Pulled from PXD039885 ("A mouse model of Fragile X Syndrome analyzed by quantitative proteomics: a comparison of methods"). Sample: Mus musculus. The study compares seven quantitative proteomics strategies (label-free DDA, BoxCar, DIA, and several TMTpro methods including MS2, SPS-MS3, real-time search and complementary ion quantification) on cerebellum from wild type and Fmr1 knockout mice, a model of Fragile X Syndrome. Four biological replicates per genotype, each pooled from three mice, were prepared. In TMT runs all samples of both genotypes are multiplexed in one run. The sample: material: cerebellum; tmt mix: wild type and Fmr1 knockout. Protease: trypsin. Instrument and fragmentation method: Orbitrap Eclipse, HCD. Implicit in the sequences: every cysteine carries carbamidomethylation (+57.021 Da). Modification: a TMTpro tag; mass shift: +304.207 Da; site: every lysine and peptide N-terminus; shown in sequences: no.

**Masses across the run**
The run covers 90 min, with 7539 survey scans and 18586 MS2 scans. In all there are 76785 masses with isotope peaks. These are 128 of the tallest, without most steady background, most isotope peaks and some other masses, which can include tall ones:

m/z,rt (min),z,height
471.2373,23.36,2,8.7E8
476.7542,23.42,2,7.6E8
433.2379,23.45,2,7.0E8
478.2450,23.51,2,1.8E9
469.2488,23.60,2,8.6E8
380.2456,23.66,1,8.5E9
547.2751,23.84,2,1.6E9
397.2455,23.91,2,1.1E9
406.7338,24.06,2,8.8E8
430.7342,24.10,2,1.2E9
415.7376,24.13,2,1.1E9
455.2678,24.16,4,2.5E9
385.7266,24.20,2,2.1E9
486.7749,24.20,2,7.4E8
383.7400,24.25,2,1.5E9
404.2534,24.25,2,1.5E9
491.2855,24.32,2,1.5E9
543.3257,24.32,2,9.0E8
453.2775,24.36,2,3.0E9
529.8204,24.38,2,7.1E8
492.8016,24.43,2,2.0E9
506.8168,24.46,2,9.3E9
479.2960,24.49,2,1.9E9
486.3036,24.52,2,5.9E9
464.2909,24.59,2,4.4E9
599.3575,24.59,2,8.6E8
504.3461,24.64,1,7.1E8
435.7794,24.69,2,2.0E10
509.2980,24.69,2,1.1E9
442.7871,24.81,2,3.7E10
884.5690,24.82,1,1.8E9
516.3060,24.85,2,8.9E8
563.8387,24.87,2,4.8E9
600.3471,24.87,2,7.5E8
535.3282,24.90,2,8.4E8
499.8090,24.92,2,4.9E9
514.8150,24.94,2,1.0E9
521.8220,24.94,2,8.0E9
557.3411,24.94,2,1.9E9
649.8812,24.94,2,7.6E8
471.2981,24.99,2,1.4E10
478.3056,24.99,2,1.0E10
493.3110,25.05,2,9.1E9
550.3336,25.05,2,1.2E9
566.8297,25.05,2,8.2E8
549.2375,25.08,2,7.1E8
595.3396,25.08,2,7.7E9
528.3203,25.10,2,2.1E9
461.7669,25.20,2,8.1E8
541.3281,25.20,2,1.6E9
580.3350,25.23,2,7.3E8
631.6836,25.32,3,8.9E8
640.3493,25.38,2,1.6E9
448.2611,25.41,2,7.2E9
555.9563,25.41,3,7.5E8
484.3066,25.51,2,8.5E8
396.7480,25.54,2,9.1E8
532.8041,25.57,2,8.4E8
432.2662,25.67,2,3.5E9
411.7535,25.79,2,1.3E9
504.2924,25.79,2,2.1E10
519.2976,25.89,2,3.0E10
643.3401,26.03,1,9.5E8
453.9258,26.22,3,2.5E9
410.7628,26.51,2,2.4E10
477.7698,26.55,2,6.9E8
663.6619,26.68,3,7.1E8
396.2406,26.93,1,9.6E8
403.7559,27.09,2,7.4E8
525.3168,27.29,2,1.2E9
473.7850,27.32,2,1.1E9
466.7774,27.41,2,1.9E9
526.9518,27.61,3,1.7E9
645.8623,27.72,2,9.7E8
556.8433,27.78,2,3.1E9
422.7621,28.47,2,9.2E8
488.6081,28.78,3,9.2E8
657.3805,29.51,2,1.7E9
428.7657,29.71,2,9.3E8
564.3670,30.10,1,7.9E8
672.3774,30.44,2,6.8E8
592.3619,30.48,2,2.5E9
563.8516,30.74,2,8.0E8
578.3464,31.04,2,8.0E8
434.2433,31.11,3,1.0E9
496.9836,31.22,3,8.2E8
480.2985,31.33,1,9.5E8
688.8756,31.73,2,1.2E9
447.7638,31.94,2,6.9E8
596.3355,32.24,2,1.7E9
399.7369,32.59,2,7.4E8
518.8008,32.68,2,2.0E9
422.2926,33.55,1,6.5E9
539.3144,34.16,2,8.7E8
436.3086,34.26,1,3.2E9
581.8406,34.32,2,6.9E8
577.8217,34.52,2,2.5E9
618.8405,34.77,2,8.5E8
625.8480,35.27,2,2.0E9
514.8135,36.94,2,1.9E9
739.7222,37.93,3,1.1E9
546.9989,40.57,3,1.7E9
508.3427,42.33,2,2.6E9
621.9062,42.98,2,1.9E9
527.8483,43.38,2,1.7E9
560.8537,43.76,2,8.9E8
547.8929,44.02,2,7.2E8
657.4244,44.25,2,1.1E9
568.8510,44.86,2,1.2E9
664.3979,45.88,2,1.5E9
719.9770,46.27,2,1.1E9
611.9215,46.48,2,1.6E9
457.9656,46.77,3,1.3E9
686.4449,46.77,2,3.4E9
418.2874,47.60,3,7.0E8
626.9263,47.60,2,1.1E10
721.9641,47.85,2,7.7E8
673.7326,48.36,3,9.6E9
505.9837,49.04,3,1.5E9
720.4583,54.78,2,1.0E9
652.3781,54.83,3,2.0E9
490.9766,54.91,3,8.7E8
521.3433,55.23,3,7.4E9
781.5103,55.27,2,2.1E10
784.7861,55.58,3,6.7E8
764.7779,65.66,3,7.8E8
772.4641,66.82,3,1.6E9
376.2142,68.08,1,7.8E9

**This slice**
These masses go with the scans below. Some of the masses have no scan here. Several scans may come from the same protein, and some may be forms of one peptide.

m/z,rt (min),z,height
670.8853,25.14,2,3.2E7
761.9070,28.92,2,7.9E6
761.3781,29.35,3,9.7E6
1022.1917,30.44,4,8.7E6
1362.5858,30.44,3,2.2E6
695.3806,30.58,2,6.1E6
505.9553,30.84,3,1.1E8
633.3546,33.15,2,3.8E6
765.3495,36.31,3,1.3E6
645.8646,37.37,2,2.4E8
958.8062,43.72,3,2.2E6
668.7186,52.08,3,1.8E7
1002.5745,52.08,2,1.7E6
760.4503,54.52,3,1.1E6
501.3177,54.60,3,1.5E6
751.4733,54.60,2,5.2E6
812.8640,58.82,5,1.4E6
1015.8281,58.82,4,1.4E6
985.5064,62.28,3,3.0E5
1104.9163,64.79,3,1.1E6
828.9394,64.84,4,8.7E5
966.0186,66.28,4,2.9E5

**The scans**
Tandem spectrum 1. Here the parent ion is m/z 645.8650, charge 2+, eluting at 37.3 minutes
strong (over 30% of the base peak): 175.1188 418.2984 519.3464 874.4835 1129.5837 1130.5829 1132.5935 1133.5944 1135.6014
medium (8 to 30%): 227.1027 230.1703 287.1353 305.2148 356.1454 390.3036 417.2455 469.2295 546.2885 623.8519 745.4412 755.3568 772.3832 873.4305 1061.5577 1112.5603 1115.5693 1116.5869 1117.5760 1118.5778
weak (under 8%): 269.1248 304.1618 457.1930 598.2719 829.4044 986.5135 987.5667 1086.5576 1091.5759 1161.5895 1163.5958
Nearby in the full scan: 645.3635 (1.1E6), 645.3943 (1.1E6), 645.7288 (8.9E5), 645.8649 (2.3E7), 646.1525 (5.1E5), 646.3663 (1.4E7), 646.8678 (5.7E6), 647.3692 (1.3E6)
Best hit: LTPEEIER
Estimated probability: 99%
Peak identities: 175.1188 is y1; 287.1353 is y2-NH3; 304.1618 is y2; 305.2148 is cleaved tag; 356.1454 is internal-PEE; 390.3036 is a1; 417.2455 is y3; 418.2984 is b1; 457.1930 is internal-TPEE; 469.2295 is internal-PEEI; 519.3464 is b2; 546.2885 is y4; 598.2719 is internal-PEEIE; 745.4412 is b4; 755.3568 is y6-NH3; 772.3832 is y6; 873.4305 is y7; 874.4835 is b5; 987.5667 is b6

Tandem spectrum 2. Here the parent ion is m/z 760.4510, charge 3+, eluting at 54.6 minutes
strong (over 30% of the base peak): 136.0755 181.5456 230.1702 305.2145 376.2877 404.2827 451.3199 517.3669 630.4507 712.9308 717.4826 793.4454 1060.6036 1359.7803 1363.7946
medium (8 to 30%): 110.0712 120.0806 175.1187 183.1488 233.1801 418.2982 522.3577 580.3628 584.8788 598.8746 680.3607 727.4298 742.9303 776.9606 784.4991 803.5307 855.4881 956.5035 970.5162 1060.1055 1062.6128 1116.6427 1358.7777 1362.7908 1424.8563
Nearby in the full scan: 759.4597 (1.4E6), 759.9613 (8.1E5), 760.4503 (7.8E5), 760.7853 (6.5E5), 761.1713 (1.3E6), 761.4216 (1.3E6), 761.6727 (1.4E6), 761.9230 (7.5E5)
Best hit: INRLPANLLDQFEK
Estimated probability: 99%
Peak identities: 120.0806 is immonium F; 305.2145 is cleaved tag; 418.2982 is b1; 451.3199 is y1; 580.3628 is y2; 598.8746 is b8^2; 712.9308 is b10^2; 727.4298 is y3; 776.9606 is b11^2; 784.4991 is b4-NH3; 855.4881 is y4; 970.5162 is y5; 1424.8563 is b10
Likely also present: M[+15.9949]LDLYSQISSVPIGYNHPALAK (4+), giving 522.3577 is y2; 680.3607 is b3; 793.4454 is b4; 803.5307 is y5; 956.5035 is b5

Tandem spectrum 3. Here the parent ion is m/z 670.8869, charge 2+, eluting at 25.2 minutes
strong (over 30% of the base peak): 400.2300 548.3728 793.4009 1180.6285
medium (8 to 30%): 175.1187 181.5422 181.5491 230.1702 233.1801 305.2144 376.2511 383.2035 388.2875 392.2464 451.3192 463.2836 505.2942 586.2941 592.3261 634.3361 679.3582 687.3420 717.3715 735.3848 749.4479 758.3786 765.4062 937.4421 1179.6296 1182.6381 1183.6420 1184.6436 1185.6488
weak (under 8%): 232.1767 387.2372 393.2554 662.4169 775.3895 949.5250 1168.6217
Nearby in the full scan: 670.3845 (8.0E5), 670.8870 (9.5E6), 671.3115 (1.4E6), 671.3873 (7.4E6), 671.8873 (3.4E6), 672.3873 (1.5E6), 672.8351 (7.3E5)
Best hit: SAESNPK
Estimated probability: 99%
Peak identities: 305.2144 is cleaved tag; 392.2464 is b1; 451.3192 is y1; 463.2836 is b2; 548.3728 is y2; 592.3261 is b3; 662.4169 is y3; 679.3582 is b4; 749.4479 is y4; 765.4062 is a5; 775.3895 is b5-H2O; 793.4009 is b5; 949.5250 is y6

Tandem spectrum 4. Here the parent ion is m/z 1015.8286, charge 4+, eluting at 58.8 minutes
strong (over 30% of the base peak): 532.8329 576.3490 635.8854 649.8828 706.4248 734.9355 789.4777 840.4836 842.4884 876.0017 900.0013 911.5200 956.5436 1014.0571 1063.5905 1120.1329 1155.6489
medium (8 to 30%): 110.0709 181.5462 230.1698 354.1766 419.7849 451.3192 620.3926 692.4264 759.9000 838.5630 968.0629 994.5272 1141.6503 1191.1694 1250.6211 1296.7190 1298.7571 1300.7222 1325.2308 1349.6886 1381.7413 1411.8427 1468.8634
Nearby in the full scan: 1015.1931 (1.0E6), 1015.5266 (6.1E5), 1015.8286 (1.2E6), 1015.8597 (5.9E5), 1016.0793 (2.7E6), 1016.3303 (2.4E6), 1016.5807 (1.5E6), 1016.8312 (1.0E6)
Best hit: KTPESFLGPNAALVDLDSLVSRPGPTPPGSK
Estimated probability: 99%
Peak identities: 354.1766 is internal-PNAA; 419.7849 is b2^2; 451.3192 is y1; 532.8329 is b4^2; 576.3490 is b5^2; 649.8828 is b6^2; 692.4264 is y4; 706.4248 is b7^2; 734.9355 is b8^2; 789.4777 is y5; 838.5630 is b2; 840.4836 is b10^2; 842.4884 is y14^2; 876.0017 is b11^2; 900.0013 is y15^2; 911.5200 is b12^2; 956.5436 is y16^2; 968.0629 is b13^2; 1014.0571 is y17^2; 1063.5905 is y18^2; 1120.1329 is y19^2; 1141.6503 is y9; 1155.6489 is y20^2; 1191.1694 is y21^2; 1296.7190 is y23^2; 1298.7571 is b6; 1325.2308 is y24^2; 1411.8427 is b7; 1468.8634 is b8

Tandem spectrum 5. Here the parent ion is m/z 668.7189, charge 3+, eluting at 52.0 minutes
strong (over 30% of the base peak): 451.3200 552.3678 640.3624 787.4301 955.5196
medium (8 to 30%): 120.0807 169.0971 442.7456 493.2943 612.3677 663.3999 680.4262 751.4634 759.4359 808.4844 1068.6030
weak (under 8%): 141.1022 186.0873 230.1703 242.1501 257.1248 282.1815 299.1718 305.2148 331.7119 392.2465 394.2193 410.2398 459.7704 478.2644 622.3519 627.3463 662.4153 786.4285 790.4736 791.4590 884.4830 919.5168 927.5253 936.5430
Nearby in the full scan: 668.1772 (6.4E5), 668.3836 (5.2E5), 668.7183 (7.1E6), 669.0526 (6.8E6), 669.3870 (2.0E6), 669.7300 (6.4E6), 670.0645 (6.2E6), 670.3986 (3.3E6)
Best hit: STFFPALQGAQTK
Estimated probability: 99%
Peak identities: 120.0807 is immonium F; 141.1022 is internal-PA-CO; 169.0971 is internal-PA; 186.0873 is internal-QG; 242.1501 is internal-LQ; 257.1248 is internal-QGA; 282.1815 is internal-PAL; 299.1718 is internal-LQG; 305.2148 is cleaved tag; 331.7119 is y3-H2O^2; 392.2465 is b1; 410.2398 is internal-PALQ; 451.3200 is y1; 459.7704 is y6-H2O^2; 493.2943 is b2; 552.3678 is y2; 612.3677 is a3; 622.3519 is b3-H2O; 640.3624 is b3; 662.4153 is y3-H2O; 663.3999 is y3-NH3; 680.4262 is y3; 751.4634 is y4; 759.4359 is a4; 787.4301 is b4; 790.4736 is y5-H2O; 791.4590 is y5-NH3; 808.4844 is y5; 884.4830 is b5; 919.5168 is y6-NH3; 927.5253 is a6; 936.5430 is y6; 955.5196 is b6; 1068.6030 is b7

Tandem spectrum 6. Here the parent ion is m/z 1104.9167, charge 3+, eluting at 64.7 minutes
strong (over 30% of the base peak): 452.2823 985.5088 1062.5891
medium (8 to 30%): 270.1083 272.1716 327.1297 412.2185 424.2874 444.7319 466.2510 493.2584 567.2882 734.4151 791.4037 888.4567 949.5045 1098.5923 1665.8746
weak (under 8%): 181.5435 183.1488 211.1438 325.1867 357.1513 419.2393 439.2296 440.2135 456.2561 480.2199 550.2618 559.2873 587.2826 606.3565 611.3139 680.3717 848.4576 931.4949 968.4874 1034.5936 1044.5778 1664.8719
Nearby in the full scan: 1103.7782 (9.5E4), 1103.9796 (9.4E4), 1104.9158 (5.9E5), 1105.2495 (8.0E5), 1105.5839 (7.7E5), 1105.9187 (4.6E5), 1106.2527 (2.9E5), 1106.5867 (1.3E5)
Best hit: FPGQNTLPGDGLFPLNNQLPPPSSTFPR
Estimated probability: 90%
Peak identities: 183.1488 is internal-LP-CO; 211.1438 is internal-LP; 270.1083 is internal-PGD; 272.1716 is y2; 325.1867 is internal-PLN; 327.1297 is internal-PGDG; 357.1513 is internal-NNQ; 419.2393 is y3; 424.2874 is a1; 439.2296 is internal-PLNN; 440.2135 is internal-PGDGL; 444.7319 is y8^2; 452.2823 is b1; 493.2584 is y9^2; 567.2882 is internal-PLNNQ; 587.2826 is internal-PGDGLF; 606.3565 is b3; 611.3139 is internal-PGQNTL; 680.3717 is internal-PLNNQL; 734.4151 is b4; 791.4037 is y7; 848.4576 is b5; 888.4567 is y8; 931.4949 is b6-H2O; 949.5045 is b6; 968.4874 is y9-NH3; 985.5088 is y9; 1034.5936 is a7; 1044.5778 is b7-H2O; 1062.5891 is b7; 1098.5923 is y10; 1664.8719 is y15; 1665.8746 is y15 iso1

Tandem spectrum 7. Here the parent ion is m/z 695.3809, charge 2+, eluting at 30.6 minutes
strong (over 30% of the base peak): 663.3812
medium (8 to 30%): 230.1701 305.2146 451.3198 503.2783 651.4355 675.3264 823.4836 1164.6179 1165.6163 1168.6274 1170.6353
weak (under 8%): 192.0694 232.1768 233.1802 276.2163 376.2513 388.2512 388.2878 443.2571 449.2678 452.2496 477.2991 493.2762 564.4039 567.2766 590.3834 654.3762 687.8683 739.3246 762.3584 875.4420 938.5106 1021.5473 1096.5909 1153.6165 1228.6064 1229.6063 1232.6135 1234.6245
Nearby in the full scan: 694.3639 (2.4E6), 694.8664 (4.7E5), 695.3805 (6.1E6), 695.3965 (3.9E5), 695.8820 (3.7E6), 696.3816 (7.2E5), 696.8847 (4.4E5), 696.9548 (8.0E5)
Best hit: M[+15.9949]DGDVTK
Estimated probability: 95%
Peak identities: 305.2146 is cleaved tag; 451.3198 is y1; 452.2496 is b1; 503.2783 is b2-CH4SO; 567.2766 is b2; 651.4355 is y3; 663.3812 is parent-CH4SO^2; 675.3264 is b4-CH4SO; 739.3246 is b4; 823.4836 is y5; 875.4420 is b6-CH4SO; 938.5106 is y6

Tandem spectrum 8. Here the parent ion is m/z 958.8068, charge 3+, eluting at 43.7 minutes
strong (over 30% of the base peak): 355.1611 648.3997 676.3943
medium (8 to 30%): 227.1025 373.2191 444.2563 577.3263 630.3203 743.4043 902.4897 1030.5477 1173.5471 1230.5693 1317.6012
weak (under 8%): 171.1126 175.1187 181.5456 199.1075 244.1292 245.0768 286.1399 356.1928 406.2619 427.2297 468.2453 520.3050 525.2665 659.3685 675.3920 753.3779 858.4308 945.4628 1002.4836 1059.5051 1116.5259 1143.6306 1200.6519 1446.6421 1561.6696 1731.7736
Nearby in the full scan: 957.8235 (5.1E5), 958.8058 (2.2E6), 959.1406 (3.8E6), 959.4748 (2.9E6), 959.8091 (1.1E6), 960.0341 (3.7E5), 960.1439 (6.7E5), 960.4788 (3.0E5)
Best hit: TNGVPEQIGLDESGGGGGSDLGEAPTR
Estimated probability: 99%
Peak identities: 171.1126 is internal-IG; 175.1187 is y1; 199.1075 is internal-PT; 227.1025 is internal-PE; 245.0768 is internal-DE; 286.1399 is internal-GLD; 355.1611 is internal-PEQ; 356.1928 is y3-NH3; 373.2191 is y3; 406.2619 is b1; 427.2297 is y4-NH3; 444.2563 is y4; 468.2453 is internal-PEQI; 520.3050 is b2; 525.2665 is internal-PEQIG; 577.3263 is b3; 630.3203 is y6; 648.3997 is a4; 659.3685 is b4-NH3; 676.3943 is b4; 743.4043 is y7; 858.4308 is y8; 902.4897 is b6; 945.4628 is y9; 1002.4836 is y10; 1030.5477 is b7; 1059.5051 is y11; 1116.5259 is y12; 1143.6306 is b8; 1173.5471 is y13; 1200.6519 is b9; 1230.5693 is y14; 1317.6012 is y15; 1446.6421 is y16; 1561.6696 is y17; 1731.7736 is y19

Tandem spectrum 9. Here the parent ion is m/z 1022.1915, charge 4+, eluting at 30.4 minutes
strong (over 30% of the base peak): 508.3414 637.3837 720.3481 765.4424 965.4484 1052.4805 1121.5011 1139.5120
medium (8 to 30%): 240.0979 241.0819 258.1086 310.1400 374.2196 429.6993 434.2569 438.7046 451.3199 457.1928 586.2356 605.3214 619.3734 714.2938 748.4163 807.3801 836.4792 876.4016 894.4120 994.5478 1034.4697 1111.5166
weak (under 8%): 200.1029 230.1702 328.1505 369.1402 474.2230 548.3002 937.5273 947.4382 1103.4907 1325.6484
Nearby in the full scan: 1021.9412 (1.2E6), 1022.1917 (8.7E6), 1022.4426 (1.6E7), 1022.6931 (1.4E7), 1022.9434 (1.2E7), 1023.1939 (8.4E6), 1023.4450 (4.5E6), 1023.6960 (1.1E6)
Best hit: EGGGDSSASSPTEEEQEQGEM[+15.9949]SACSDEGTAQEGK
Estimated probability: 99%
Peak identities: 200.1029 is internal-AQ; 240.0979 is internal-EQ-H2O; 258.1086 is internal-EQ; 310.1400 is internal-PTE-H2O; 328.1505 is internal-PTE; 374.2196 is y4-H2O^2; 434.2569 is b1; 451.3199 is y1; 457.1928 is internal-PTEE; 508.3414 is y2; 548.3002 is b3; 586.2356 is internal-PTEEE; 605.3214 is b4; 619.3734 is y3-H2O; 637.3837 is y3; 714.2938 is internal-PTEEEQ; 720.3481 is b5; 748.4163 is y4-NH3; 765.4424 is y4; 807.3801 is b6; 836.4792 is y5; 876.4016 is b7-H2O; 894.4120 is b7; 937.5273 is y6; 947.4382 is b8-H2O; 965.4484 is b8; 994.5478 is y7; 1034.4697 is b9-H2O; 1052.4805 is b9; 1111.5166 is a10; 1121.5011 is b10-H2O; 1139.5120 is b10; 1325.6484 is y10

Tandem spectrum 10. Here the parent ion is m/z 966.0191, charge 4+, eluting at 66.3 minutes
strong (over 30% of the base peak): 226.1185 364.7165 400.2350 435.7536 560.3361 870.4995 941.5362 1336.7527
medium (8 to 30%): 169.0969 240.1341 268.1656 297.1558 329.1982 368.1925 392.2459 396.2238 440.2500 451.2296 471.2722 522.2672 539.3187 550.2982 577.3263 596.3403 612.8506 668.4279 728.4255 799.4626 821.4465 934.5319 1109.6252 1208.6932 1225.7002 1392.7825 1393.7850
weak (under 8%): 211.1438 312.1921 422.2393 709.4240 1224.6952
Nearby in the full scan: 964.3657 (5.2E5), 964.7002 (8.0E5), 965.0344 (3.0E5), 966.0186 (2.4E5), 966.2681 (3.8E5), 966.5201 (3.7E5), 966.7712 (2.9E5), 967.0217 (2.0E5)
Best hit: ASNPFLPSGAPPTGPSVTNPFQPAPPATLTLN[+0.9840]QLR
Estimated probability: 30%
Other contenders: ASNPFLPSGAPPTGPSVTNPFQPAPPATLTLNQ[+0.9840]LR 15%
These differ only in where the modification sits.
Peak identities (first sequence): 226.1185 is internal-GAP; 297.1558 is internal-QPA; 471.2722 is y8-H2O^2; 577.3263 is b3; 612.8506 is y11^2; 821.4465 is b5; 934.5319 is b6; 941.5362 is y8-H2O; 1109.6252 is y10-H2O; 1224.6952 is y11; 1225.7002 is y11 iso1; 1392.7825 is y13; 1393.7850 is y13 iso1

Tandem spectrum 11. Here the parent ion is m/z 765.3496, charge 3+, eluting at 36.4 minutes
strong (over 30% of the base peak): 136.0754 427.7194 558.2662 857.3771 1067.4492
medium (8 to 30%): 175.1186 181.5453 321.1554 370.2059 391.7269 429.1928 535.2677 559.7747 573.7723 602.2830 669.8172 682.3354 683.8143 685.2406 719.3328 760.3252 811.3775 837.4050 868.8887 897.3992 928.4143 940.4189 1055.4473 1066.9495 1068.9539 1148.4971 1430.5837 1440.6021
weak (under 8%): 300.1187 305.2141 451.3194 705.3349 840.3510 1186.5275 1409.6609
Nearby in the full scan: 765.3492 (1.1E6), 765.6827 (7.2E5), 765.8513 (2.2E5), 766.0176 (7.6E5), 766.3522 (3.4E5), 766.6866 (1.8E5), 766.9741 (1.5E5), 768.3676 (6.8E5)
Best hit: YRDN[+0.9840]YEGYAPSDGYYR
Estimated probability: 99%
Peak identities: 136.0754 is immonium Y; 175.1186 is y1; 300.1187 is internal-PSD; 305.2141 is cleaved tag; 321.1554 is y2-NH3; 370.2059 is b3^2; 427.7194 is b4^2; 429.1928 is y7^2; 558.2662 is y4; 573.7723 is b6^2; 602.2830 is b7^2; 683.8143 is b8^2; 719.3328 is b9^2; 760.3252 is y6; 811.3775 is b11^2; 837.4050 is b4-NH3; 840.3510 is y7-NH3; 857.3771 is y7; 868.8887 is b12^2; 897.3992 is b13^2; 928.4143 is y8; 1148.4971 is y10; 1186.5275 is b7-NH3; 1440.6021 is y12

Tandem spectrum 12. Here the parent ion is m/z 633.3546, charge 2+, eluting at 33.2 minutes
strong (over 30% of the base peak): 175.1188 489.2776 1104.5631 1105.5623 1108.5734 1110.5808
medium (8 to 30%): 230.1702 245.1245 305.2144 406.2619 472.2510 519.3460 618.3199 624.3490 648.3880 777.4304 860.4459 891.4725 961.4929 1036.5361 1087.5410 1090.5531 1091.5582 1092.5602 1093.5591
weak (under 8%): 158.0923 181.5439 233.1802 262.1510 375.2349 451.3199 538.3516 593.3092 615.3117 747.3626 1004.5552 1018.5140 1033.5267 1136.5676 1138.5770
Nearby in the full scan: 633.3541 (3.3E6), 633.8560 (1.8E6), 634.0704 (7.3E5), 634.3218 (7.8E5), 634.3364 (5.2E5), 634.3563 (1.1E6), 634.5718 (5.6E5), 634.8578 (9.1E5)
Best hit: TLEENLSR
Estimated probability: 99%
Peak identities: 158.0923 is y1-NH3; 175.1188 is y1; 245.1245 is y2-NH3; 262.1510 is y2; 305.2144 is cleaved tag; 375.2349 is y3; 406.2619 is b1; 472.2510 is y4-NH3; 489.2776 is y4; 519.3460 is b2; 618.3199 is y5; 624.3490 is parent-H2O^2; 648.3880 is b3; 747.3626 is y6; 777.4304 is b4; 860.4459 is y7; 891.4725 is b5; 1004.5552 is b6

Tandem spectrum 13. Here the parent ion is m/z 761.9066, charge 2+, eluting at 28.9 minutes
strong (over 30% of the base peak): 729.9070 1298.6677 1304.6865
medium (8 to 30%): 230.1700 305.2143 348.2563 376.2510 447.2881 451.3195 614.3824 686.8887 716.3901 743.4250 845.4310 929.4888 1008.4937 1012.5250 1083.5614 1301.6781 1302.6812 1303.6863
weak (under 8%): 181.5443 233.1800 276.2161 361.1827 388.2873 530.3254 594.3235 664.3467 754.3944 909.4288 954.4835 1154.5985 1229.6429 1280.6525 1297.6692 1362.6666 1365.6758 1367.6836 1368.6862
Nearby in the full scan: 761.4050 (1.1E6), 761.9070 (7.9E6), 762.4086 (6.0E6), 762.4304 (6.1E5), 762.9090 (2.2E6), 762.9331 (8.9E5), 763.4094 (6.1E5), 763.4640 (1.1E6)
Best hit: AAM[+15.9949]GEEYK
Estimated probability: 99%
Peak identities: 305.2143 is cleaved tag; 348.2563 is a1; 376.2510 is b1; 447.2881 is b2; 451.3195 is y1; 530.3254 is b3-CH4SO; 594.3235 is b3; 614.3824 is y2; 716.3901 is b5-CH4SO; 729.9070 is parent-CH4SO^2; 743.4250 is y3; 845.4310 is b6-CH4SO; 909.4288 is b6; 929.4888 is y5; 1008.4937 is b7-CH4SO; 1012.5250 is y6-CH4SO; 1083.5614 is y7-CH4SO

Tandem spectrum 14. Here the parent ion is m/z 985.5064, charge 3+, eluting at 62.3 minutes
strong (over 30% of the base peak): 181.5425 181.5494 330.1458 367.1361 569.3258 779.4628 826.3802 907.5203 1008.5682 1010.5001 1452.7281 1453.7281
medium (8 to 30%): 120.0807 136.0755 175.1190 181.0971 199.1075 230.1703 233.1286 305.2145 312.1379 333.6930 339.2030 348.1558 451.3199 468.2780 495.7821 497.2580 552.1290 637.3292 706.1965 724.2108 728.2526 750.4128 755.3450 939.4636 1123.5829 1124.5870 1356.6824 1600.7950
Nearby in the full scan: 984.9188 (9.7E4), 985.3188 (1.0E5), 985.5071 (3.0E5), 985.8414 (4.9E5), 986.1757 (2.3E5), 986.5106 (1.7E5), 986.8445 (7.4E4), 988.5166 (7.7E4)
Best hit: YTPLQTPYSFPTMLALAEEGQHR
Estimated probability: 99%
Peak identities: 120.0807 is immonium F; 136.0755 is immonium Y; 175.1190 is y1; 181.0971 is internal-TP-H2O; 199.1075 is internal-TP; 305.2145 is cleaved tag; 312.1379 is internal-PTM-H2O; 330.1458 is internal-PTM; 339.2030 is internal-PLQ; 348.1558 is internal-PYS; 468.2780 is b1; 497.2580 is y4; 569.3258 is b2; 755.3450 is y6; 779.4628 is b4; 826.3802 is y7; 907.5203 is b5; 939.4636 is y8; 1008.5682 is b6; 1010.5001 is y9; 1123.5829 is y10; 1124.5870 is y10 iso1; 1452.7281 is y13; 1453.7281 is y13 iso1

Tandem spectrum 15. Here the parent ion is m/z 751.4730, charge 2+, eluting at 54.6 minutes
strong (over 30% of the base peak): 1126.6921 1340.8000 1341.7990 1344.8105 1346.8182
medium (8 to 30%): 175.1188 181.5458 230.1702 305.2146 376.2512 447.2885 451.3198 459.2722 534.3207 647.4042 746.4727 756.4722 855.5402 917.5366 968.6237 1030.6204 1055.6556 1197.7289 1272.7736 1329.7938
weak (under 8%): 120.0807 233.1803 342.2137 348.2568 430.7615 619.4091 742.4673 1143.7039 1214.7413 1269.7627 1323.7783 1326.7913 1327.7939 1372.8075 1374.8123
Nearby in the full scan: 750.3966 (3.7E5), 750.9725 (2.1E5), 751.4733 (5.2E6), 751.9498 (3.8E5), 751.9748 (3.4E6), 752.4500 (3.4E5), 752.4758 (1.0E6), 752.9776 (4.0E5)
Best hit: AASLVGGGLIALR
Estimated probability: 99%
Peak identities: 175.1188 is y1; 305.2146 is cleaved tag; 342.2137 is y3-NH3; 348.2568 is a1; 376.2512 is b1; 447.2885 is b2; 534.3207 is b3; 619.4091 is a4; 647.4042 is b4; 742.4673 is parent-H2O^2; 746.4727 is b5; 756.4722 is y8; 855.5402 is y9; 917.5366 is b8; 968.6237 is y10; 1030.6204 is b9; 1055.6556 is y11; 1126.6921 is y12; 1143.7039 is b10; 1214.7413 is b11

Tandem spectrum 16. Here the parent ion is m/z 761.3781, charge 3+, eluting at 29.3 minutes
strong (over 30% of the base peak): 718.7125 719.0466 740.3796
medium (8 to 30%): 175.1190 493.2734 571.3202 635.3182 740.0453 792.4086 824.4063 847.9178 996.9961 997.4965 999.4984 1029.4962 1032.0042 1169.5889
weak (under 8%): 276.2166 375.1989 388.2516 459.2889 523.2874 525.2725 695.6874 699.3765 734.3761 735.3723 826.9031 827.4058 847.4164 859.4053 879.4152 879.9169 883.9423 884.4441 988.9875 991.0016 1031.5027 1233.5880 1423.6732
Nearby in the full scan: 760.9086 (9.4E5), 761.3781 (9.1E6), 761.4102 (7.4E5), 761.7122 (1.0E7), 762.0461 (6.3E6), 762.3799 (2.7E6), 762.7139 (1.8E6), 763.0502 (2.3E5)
Best hit: M[+15.9949]APSRADGLGGQADLM[+15.9949]AER
Estimated probability: 90%
Peak identities: 175.1190 is y1; 375.1989 is y3; 459.2889 is b2-CH4SO; 523.2874 is b2; 525.2725 is b7^2; 571.3202 is y5-CH4SO; 635.3182 is y5; 740.0453 is parent-CH4SO^3; 740.3796 is parent-CH4SO^3 iso1; 824.4063 is b14^2; 1169.5889 is y12-CH4SO; 1233.5880 is y12

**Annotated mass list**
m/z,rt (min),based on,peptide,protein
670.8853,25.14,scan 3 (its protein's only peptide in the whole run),SAESNPK,Ppp1r1a (rests on one peptide)
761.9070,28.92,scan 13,AAM[+15.9949]GEEYK,Wars1
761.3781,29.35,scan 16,M[+15.9949]APSRADGLGGQADLM[+15.9949]AER,Sv2b
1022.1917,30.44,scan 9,EGGGDSSASSPTEEEQEQGEM[+15.9949]SACSDEGTAQEGK,Marcksl1
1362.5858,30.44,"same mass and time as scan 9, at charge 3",EGGGDSSASSPTEEEQEQGEM[+15.9949]SACSDEGTAQEGK,Marcksl1
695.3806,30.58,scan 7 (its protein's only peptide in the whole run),M[+15.9949]DGDVTK,Lepr (rests on one peptide)
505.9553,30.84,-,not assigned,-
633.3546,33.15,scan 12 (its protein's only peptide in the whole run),TLEENLSR,Lama1 (rests on one peptide)
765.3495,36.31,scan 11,YRDN[+0.9840]YEGYAPSDGYYR,Sv2b
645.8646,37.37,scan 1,LTPEEIER,Hspa5
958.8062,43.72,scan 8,TNGVPEQIGLDESGGGGGSDLGEAPTR,Cdk16
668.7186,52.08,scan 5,STFFPALQGAQTK,Wars1
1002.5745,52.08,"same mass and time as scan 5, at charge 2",STFFPALQGAQTK,Wars1
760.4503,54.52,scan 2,INRLPANLLDQFEK,Dlgap4
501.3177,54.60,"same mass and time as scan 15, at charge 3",AASLVGGGLIALR,Sv2b
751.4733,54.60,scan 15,AASLVGGGLIALR,Sv2b
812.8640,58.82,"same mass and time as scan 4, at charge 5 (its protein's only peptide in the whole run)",KTPESFLGPNAALVDLDSLVSRPGPTPPGSK,Epn1 (rests on one peptide)
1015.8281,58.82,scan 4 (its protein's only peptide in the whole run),KTPESFLGPNAALVDLDSLVSRPGPTPPGSK,Epn1 (rests on one peptide)
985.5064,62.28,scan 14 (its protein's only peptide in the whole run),YTPLQTPYSFPTMLALAEEGQHR,Ctc1 (rests on one peptide)
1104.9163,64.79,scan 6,FPGQNTLPGDGLFPLNNQLPPPSSTFPR,Dlgap4
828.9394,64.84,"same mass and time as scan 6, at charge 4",FPGQNTLPGDGLFPLNNQLPPPSSTFPR,Dlgap4
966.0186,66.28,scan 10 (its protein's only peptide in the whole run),ASNPFLPSGAPPTGPSVTNPFQPAPPATLTLN[+0.9840]QLR (only a guess),"Epn1, if the peptide is right (rests on one peptide)"

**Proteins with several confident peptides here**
- Scans 2 and 6: 2 peptides of Disks large-associated protein 4 (Dlgap4, B1AZP2). These scans cover residues 46-73 and 97-110 of its 992 residues.
- Scans 5 and 13: 2 peptides of Tryptophan--tRNA ligase, cytoplasmic (Wars1, P32921). These scans cover residues 56-63 and 341-353 of its 481 residues.
- Scans 11, 15 and 16: 3 peptides of Synaptic vesicle glycoprotein 2B (Sv2b, Q8BG39). These scans cover residues 6-21, 66-84 and 661-673 of its 683 residues.